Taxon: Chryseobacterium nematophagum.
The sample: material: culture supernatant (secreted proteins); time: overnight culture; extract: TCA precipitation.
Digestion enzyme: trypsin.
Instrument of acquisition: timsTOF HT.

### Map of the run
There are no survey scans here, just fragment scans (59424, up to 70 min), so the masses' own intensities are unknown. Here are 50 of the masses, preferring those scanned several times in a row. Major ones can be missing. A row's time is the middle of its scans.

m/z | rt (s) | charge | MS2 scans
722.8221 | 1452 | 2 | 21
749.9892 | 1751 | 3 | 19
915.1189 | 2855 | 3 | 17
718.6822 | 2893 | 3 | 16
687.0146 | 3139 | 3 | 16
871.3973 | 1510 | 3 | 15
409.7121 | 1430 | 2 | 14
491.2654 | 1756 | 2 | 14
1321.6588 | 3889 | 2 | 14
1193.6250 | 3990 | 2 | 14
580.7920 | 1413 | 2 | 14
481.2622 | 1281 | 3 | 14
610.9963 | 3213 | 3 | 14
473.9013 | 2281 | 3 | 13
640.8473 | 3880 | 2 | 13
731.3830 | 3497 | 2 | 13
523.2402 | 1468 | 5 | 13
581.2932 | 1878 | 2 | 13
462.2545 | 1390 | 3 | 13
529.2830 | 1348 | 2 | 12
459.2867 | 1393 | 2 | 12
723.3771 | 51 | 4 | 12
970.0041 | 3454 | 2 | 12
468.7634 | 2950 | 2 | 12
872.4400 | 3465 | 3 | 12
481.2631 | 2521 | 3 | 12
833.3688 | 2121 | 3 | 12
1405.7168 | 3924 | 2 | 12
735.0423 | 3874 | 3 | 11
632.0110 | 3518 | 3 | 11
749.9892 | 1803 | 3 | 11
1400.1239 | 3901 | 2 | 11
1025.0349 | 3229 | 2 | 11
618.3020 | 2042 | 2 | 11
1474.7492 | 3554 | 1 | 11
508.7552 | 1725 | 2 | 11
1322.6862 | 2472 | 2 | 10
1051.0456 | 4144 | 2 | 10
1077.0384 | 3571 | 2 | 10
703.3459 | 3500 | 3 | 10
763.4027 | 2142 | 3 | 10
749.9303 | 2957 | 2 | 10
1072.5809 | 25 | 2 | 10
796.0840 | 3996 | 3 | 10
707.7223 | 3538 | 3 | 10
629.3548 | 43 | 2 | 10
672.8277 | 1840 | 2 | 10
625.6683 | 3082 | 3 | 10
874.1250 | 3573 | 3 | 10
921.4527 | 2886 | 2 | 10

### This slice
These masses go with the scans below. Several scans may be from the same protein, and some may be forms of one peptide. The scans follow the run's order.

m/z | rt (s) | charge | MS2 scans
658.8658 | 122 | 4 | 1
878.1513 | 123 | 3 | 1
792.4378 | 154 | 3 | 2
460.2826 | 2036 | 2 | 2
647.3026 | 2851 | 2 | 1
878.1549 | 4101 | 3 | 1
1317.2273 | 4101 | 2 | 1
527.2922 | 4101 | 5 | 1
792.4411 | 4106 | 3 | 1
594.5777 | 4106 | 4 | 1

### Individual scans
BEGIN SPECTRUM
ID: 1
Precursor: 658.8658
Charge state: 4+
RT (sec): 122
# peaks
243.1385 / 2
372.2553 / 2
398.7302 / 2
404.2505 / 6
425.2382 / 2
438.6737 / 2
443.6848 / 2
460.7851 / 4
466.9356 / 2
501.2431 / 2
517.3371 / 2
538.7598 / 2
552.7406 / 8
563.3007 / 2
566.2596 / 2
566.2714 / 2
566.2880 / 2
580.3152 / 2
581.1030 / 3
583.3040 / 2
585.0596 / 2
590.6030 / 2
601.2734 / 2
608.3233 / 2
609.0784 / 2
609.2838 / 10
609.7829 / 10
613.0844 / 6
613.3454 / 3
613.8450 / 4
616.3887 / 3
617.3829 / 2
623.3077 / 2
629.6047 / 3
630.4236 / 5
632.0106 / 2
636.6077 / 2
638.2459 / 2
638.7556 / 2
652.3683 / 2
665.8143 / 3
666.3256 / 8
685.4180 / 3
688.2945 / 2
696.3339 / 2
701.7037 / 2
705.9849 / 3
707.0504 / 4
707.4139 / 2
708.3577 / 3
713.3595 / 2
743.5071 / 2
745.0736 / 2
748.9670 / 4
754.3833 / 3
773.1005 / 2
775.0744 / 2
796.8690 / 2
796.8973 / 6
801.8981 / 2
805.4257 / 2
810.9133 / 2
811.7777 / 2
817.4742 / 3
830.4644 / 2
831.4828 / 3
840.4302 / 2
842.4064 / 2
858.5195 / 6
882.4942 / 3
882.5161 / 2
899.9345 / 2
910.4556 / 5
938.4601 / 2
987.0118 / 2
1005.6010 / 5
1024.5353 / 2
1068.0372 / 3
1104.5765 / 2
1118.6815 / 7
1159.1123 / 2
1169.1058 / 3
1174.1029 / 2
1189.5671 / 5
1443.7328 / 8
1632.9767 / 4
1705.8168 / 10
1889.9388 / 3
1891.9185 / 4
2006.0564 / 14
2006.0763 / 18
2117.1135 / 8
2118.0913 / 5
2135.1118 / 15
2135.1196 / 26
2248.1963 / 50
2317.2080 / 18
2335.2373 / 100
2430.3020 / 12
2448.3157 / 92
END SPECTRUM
Potential peptides: {"AIISLENEEHQHILFDLIIKEK": 0.99}
From: ParB/RepB/Spo0J family partition protein (D1632_14630, A0A3M7L7T8)
Explained peaks:
372.2553  y6^2+
404.2505  y3
517.3371  y4
616.3887  y10^2+
630.4236  y5
743.5071  y6
805.4257  b14-H2O^2+
817.4742  y13^2+
858.5195  y7
1005.6010  y8
1118.6815  y9
1159.1123  y19-H2O^2+
1889.9388  b16
2006.0763  y16
2117.1135  y17-H2O
2118.0913  y17-NH3
2135.1118  y17
2248.1963  y18
2317.2080  y19-H2O
2335.2373  y19
2430.3020  y20-H2O
2448.3157  y20

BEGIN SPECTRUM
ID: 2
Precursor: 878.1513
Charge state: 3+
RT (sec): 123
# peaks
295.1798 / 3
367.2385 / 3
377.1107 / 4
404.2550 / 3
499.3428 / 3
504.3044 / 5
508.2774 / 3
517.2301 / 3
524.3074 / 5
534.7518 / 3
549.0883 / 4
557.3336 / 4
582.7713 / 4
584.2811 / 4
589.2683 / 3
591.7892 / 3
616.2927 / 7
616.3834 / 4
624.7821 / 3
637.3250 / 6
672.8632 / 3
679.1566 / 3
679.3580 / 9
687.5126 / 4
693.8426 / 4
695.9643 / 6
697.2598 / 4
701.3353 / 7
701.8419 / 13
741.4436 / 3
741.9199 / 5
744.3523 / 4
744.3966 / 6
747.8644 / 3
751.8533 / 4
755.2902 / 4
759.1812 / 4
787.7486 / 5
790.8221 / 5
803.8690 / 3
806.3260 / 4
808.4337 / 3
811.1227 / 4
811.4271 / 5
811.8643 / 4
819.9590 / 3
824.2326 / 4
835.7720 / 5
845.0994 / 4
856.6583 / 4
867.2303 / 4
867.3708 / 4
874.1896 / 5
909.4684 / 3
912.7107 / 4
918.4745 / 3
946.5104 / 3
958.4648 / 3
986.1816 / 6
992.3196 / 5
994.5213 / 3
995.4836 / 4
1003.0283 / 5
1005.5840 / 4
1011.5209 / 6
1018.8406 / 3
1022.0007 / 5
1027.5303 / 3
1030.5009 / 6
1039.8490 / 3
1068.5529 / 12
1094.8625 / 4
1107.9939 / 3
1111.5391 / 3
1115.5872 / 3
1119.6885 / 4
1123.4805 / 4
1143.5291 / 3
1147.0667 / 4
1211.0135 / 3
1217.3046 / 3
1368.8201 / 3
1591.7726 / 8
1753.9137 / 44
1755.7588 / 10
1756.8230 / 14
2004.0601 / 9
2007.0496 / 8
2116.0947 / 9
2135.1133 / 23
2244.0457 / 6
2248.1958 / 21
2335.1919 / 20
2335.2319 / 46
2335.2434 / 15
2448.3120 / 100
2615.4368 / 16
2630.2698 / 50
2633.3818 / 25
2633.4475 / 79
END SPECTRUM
The same neutral mass as scan 1, in a different charge state and at about the same time. The peaks in common include that scan's y3, y8, y10^2+, y17, y18, y19 and y20.
Potential peptides: {"AIISLENEEHQHILFDLIIKEK": 0.90}
From: ParB/RepB/Spo0J family partition protein (D1632_14630, A0A3M7L7T8)
Explained peaks:
367.2385  b4-H2O
404.2550  y3
616.3834  y10^2+
701.3353  b12^2+
946.5104  y15^2+
994.5213  y16-H2O^2+
1005.5840  y8
1115.5872  y18-H2O^2+
1368.8201  y11
2116.0947  b18
2135.1133  y17
2248.1958  y18
2335.2319  y19
2448.3120  y20

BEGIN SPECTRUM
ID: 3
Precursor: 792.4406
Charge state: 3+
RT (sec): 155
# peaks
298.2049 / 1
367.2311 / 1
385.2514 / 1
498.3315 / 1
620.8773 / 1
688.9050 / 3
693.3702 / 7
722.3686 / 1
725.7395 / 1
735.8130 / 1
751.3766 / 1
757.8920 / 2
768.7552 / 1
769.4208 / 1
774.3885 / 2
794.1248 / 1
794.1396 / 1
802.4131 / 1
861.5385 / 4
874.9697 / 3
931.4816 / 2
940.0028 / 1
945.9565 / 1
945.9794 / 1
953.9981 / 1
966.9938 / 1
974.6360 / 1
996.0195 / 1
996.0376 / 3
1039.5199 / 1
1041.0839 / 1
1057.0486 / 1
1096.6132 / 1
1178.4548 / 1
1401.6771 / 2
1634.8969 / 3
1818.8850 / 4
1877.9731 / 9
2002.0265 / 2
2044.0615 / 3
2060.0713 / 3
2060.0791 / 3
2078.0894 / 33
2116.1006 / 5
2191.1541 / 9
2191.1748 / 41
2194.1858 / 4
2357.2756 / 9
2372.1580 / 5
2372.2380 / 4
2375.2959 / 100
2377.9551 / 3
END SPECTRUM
Against scan 2, this peptide measures about 257.13 Da lighter. Shared peaks include scan 2's b18. Shifted by that mass: scan 2's y17 to 1877.9731 (y15 here), y19 to 2078.0894 (y17 here), y20 to 2191.1748 (y18 here).
Potential peptides: {"AIISLENEEHQHILFDLIIK": 0.99}
From: ParB/RepB/Spo0J family partition protein (D1632_14630, A0A3M7L7T8)
Explained peaks:
367.2311  b4-H2O
385.2514  b4
498.3315  b5
688.9050  y11^2+
693.3702  y17^3+
757.8920  b13^2+
768.7552  y19^3+
861.5385  y7
874.9697  y14^2+
974.6360  y8
996.0376  y16^2+
1401.6771  b12
1634.8969  y13
1877.9731  y15
2060.0791  y17-H2O
2078.0894  y17
2116.1006  b18
2191.1748  y18
2375.2959  p

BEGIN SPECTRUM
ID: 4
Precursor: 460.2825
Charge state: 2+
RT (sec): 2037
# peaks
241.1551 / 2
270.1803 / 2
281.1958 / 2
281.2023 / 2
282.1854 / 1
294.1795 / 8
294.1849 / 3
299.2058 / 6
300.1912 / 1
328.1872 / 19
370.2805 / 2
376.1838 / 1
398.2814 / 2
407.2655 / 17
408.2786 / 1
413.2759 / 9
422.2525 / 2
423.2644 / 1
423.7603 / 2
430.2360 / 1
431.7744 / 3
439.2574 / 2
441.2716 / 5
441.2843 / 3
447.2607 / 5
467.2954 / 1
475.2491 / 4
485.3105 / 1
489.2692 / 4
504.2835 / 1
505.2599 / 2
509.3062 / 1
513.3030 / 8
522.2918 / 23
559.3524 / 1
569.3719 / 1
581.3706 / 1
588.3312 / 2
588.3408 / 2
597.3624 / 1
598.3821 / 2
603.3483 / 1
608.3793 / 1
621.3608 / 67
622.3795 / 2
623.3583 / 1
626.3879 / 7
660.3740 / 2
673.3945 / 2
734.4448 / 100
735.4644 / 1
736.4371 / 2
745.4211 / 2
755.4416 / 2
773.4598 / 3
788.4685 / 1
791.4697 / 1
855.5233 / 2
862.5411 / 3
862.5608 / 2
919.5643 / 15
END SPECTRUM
Potential peptides: {"GKIVLDFK": 0.65, "GKIVDLFK": 0.30}
The order of two neighbouring residues is in doubt.
From: ParB/RepB/Spo0J family partition protein (D1632_14630, A0A3M7L7T8), if the peptide is right
Explained peaks, assuming the first:
281.1958  b3-H2O
282.1854  b3-NH3
294.1795  y2
299.2058  b3
328.1872  int. VLD
370.2805  a4
376.1838  int. LDF
398.2814  b4
423.2644  y7-NH3^2+
431.7744  y7^2+
441.2716  int. IVLD
504.2835  y4-H2O
522.2918  y4
603.3483  y5-H2O
608.3793  b6-H2O
621.3608  y5
626.3879  b6
734.4448  y6
755.4416  b7-H2O
773.4598  b7
862.5411  y7
919.5643  p

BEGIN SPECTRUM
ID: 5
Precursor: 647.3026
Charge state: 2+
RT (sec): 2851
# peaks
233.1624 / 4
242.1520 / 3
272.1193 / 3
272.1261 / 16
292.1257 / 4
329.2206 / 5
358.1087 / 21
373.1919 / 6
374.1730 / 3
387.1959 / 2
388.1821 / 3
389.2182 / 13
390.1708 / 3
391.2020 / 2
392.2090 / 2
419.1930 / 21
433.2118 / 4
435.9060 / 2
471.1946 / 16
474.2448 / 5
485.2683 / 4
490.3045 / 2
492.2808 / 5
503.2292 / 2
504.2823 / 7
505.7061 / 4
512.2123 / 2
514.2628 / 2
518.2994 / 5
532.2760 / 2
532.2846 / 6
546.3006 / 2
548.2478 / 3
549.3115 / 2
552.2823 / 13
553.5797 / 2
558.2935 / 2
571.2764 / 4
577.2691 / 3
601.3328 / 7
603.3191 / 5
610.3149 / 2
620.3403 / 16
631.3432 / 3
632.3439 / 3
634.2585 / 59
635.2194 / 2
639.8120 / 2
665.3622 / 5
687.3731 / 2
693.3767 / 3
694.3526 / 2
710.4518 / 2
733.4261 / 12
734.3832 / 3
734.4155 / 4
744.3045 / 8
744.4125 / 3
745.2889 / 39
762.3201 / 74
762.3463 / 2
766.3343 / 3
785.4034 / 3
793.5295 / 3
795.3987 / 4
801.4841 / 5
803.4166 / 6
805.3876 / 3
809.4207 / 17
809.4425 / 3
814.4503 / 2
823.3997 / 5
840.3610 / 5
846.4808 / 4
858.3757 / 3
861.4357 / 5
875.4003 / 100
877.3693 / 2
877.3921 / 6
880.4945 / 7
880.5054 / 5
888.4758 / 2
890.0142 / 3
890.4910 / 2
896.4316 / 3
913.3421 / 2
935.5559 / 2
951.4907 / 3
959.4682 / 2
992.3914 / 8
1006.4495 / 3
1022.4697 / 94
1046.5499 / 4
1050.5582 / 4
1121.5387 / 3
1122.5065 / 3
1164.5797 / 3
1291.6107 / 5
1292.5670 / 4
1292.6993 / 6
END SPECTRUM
Potential peptides: unknown

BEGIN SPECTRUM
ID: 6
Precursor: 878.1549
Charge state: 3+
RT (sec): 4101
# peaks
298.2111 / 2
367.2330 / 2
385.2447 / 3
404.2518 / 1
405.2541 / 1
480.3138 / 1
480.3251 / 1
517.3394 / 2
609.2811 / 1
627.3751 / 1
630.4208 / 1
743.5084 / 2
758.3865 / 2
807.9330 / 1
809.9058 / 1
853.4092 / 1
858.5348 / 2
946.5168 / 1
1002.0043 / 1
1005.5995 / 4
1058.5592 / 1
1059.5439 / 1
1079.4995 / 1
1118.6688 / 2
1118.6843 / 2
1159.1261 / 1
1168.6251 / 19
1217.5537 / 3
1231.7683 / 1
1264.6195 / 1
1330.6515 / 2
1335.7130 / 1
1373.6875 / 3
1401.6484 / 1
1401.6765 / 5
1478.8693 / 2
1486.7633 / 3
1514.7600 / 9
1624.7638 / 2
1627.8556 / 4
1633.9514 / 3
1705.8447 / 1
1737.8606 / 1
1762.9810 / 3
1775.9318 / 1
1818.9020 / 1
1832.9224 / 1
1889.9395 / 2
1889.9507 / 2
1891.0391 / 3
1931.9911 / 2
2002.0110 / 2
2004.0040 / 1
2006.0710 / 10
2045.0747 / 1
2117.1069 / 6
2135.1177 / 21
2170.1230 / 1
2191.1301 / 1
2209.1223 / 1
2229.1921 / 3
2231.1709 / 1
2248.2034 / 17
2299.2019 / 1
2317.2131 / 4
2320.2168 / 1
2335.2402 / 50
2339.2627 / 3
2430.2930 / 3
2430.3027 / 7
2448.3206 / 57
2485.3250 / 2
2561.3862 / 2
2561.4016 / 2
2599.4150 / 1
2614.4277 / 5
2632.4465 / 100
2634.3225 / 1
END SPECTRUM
The same neutral mass as scan 1, in a different charge state, but 66 min later. Shared peaks include that scan's y7, y8, y9, y16, y17, y18, y19 and y20.
Potential peptides: {"AIISLENEEHQHILFDLIIKEK": 0.99}
From: ParB/RepB/Spo0J family partition protein (D1632_14630, A0A3M7L7T8)
Explained peaks:
298.2111  b3
367.2330  b4-H2O
385.2447  b4
404.2518  y3
480.3138  b5-H2O
517.3394  y4
627.3751  b6
630.4208  y5
743.5084  y6
858.5348  y7
946.5168  y15^2+
1005.5995  y8
1058.5592  b18^2+
1059.5439  y17-NH3^2+
1118.6843  y9
1159.1261  y19-H2O^2+
1231.7683  y10
1264.6195  b11
1373.6875  a12
1401.6765  b12
1478.8693  y12-H2O
1486.7633  a13
1514.7600  b13
1627.8556  b14
1633.9514  y13
1762.9810  y14
1889.9395  b16
2006.0710  y16
2117.1069  y17-H2O
2135.1177  y17
2229.1921  b19
2231.1709  y18-NH3
2248.2034  y18
2317.2131  y19-H2O
2335.2402  y19
2339.2627  b20-H2O
2430.3027  y20-H2O
2448.3206  y20
2561.4016  y21
2632.4465  p

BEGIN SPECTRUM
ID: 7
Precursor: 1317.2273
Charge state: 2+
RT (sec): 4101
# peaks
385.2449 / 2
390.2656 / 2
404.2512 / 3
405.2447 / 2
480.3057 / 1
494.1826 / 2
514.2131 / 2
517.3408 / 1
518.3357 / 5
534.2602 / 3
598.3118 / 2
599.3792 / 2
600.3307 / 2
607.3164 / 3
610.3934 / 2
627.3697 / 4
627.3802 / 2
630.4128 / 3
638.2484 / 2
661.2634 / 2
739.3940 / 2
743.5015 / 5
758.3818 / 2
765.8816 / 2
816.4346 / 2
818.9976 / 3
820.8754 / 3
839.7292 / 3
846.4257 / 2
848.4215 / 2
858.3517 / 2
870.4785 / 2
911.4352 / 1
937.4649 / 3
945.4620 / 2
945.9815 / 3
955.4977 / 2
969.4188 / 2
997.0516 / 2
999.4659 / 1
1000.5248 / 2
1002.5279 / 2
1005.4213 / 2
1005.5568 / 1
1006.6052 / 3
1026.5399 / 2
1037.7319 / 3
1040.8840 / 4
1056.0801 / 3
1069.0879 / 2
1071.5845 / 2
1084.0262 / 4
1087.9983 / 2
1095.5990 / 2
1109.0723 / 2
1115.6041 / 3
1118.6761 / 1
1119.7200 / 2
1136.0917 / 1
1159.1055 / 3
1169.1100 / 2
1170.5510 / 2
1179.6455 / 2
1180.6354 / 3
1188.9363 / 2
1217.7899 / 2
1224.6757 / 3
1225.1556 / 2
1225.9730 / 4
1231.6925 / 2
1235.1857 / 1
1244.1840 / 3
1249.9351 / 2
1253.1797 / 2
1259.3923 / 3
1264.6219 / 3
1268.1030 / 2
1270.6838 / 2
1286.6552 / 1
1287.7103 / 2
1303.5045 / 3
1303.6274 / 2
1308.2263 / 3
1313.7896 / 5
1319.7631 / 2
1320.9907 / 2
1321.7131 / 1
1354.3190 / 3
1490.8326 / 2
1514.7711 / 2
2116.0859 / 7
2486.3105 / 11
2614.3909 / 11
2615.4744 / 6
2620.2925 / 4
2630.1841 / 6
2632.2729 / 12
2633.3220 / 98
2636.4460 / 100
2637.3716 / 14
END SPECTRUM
Potential peptides: {"AIISLENEEHQHILFDLIIKEK selected as M+1": 0.85}
From: ParB/RepB/Spo0J family partition protein (D1632_14630, A0A3M7L7T8)
Explained peaks:
385.2449  b4
404.2512  y3
517.3408  y4
599.3792  a6
627.3697  b6
630.4128  y5
743.5015  y6
945.4620  b16^2+
1115.6041  y18-H2O^2+
1118.6761  y9
1159.1055  y19-H2O^2+
1224.6757  y20^2+
1264.6219  b11
1308.2263  p-NH3^2+
1514.7711  b13
2116.0859  b18
2486.3105  b21

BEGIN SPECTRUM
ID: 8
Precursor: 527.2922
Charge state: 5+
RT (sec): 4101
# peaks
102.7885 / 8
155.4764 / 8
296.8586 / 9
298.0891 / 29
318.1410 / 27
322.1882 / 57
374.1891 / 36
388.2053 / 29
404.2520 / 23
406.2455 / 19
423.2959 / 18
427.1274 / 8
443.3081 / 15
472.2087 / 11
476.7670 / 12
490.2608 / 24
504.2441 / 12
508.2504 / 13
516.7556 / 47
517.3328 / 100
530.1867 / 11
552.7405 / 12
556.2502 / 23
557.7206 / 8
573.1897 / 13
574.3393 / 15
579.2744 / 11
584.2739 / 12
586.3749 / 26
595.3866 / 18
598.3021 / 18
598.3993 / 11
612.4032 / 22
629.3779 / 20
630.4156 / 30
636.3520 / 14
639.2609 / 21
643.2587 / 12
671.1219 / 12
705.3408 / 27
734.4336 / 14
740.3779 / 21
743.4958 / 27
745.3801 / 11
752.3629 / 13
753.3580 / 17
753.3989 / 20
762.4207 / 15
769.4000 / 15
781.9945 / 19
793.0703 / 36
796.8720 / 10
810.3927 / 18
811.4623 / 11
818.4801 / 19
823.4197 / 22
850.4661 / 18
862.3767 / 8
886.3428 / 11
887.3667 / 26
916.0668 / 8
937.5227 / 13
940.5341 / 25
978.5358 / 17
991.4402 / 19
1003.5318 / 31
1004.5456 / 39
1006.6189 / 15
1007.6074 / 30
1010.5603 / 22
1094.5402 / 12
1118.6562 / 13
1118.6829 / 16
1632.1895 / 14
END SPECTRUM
Same neutral mass as scan 1, at another charge, but 66 min later. The peaks in common include that scan's y3, y4, y5, y6 and y9.
Potential peptides: {"AIISLENEEHQHILFDLIIKEK": 0.90}
From: ParB/RepB/Spo0J family partition protein (D1632_14630, A0A3M7L7T8)
Explained peaks:
404.2520  y3
517.3328  y4
612.4032  y5-H2O
630.4156  y5
743.4958  y6
937.5227  y15-H2O^2+
1003.5318  y16^2+
1118.6829  y9

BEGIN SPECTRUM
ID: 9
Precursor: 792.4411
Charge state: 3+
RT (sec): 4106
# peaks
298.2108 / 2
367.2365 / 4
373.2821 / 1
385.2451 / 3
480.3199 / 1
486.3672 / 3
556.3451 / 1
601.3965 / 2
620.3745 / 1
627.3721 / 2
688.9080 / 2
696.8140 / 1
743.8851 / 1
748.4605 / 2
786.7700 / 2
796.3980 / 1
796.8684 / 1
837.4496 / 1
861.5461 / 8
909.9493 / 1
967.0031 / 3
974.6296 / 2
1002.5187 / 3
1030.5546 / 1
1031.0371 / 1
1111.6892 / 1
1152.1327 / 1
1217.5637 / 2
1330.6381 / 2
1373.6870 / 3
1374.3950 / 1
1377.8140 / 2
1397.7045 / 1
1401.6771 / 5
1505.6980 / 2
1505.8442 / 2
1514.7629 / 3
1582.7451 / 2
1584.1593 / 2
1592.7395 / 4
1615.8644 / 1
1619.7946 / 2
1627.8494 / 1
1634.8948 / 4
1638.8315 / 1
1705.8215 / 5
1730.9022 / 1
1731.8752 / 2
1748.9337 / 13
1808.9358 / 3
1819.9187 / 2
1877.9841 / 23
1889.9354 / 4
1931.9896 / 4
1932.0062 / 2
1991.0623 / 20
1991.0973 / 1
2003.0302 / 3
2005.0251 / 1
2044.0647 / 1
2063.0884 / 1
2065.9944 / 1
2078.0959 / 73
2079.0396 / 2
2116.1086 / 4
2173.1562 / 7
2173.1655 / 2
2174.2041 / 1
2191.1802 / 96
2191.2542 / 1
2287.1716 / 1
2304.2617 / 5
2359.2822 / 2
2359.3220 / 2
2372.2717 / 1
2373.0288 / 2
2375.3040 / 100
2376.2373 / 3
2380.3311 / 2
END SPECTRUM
Same precursor as scan 3, but 66 min later. Shared peaks include that scan's b18, y7, y8, y11^2+, y13, y15, y17 and y18.
Potential peptides: {"AIISLENEEHQHILFDLIIK": 0.99}
From: ParB/RepB/Spo0J family partition protein (D1632_14630, A0A3M7L7T8)
Explained peaks:
298.2108  b3
367.2365  b4-H2O
373.2821  y3
385.2451  b4
480.3199  b5-H2O
486.3672  y4
556.3451  y9^2+
601.3965  y5
620.3745  y10^2+
627.3721  b6
688.9080  y11^2+
748.4605  y6
786.7700  p-NH3^3+
861.5461  y7
974.6296  y8
1030.5546  y17-H2O^2+
1031.0371  y17-NH3^2+
1111.6892  y9
1373.6870  a12
1401.6771  b12
1505.8442  y12
1514.7629  b13
1627.8494  b14
1634.8948  y13
1748.9337  y14
1877.9841  y15
1889.9354  b16
1991.0623  y16
2003.0302  b17
2078.0959  y17
2116.1086  b18
2173.1655  y18-H2O
2191.1802  y18
2304.2617  y19
2375.3040  p

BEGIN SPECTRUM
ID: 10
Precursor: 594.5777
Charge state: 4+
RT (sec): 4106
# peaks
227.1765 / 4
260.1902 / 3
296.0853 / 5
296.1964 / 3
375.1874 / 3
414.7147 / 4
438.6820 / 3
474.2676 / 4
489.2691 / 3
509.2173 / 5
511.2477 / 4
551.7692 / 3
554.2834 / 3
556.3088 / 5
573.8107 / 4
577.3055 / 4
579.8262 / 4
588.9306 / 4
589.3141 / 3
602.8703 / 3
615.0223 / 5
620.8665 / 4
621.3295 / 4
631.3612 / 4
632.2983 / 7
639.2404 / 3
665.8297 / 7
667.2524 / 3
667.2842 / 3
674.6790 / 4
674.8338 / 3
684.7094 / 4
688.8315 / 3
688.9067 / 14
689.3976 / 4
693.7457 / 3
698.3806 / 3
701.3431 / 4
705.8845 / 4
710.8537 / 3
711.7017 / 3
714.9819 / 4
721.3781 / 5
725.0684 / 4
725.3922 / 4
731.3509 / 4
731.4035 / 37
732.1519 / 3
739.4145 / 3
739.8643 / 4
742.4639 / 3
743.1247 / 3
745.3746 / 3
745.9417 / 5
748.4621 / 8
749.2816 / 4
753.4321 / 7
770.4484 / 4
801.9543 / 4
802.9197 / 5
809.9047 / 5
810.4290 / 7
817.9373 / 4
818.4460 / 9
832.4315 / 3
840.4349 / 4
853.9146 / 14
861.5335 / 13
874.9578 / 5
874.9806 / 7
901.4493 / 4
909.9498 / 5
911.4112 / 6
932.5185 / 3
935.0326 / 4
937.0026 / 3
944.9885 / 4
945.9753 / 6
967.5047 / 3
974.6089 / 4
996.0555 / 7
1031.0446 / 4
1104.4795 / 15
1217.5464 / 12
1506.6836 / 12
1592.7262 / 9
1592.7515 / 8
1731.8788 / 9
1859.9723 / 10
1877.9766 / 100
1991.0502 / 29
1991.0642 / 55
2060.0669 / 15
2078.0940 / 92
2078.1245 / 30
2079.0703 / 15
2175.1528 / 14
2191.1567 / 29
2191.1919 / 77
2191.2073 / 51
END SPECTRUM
Same neutral mass as scan 3, in a different charge state, but 66 min later. The peaks in common include scan 3's y11^2+, y14^2+, y15, y17 and y18.
Potential peptides: {"AIISLENEEHQHILFDLIIK": 0.99}
From: ParB/RepB/Spo0J family partition protein (D1632_14630, A0A3M7L7T8)
Explained peaks:
227.1765  int. II
489.2691  int. ILFD
688.9067  y11^2+
701.3431  b12^2+
748.4621  y6
753.4321  y12^2+
874.9806  y14^2+
1031.0446  y17-NH3^2+
1859.9723  y15-H2O
1877.9766  y15
1991.0642  y16
2060.0669  y17-H2O
2078.0940  y17
2191.1919  y18

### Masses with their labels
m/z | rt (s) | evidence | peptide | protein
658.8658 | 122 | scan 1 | AIISLENEEHQHILFDLIIKEK | ParB/RepB/Spo0J family partition protein (A0A3M7L7T8)
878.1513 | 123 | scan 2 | AIISLENEEHQHILFDLIIKEK | ParB/RepB/Spo0J family partition protein (A0A3M7L7T8)
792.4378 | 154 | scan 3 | AIISLENEEHQHILFDLIIK | ParB/RepB/Spo0J family partition protein (A0A3M7L7T8)
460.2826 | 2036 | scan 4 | GKIVLDFK (uncertain) | ParB/RepB/Spo0J family partition protein (A0A3M7L7T8), if the peptide is right
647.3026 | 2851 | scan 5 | not assigned | -
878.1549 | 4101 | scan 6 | AIISLENEEHQHILFDLIIKEK | ParB/RepB/Spo0J family partition protein (A0A3M7L7T8)
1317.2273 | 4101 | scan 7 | AIISLENEEHQHILFDLIIKEK selected as M+1 | ParB/RepB/Spo0J family partition protein (A0A3M7L7T8)
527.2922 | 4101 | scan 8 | AIISLENEEHQHILFDLIIKEK | ParB/RepB/Spo0J family partition protein (A0A3M7L7T8)
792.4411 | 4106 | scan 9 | AIISLENEEHQHILFDLIIK | ParB/RepB/Spo0J family partition protein (A0A3M7L7T8)
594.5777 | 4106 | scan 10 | AIISLENEEHQHILFDLIIK | ParB/RepB/Spo0J family partition protein (A0A3M7L7T8)

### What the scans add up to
- Scans 1, 2, 3, 6, 7, 8, 9 and 10: 2 peptides of ParB/RepB/Spo0J family partition protein (D1632_14630, A0A3M7L7T8). These scans cover residues 197-218 of its 296 residues. Scan 4 may belong here too.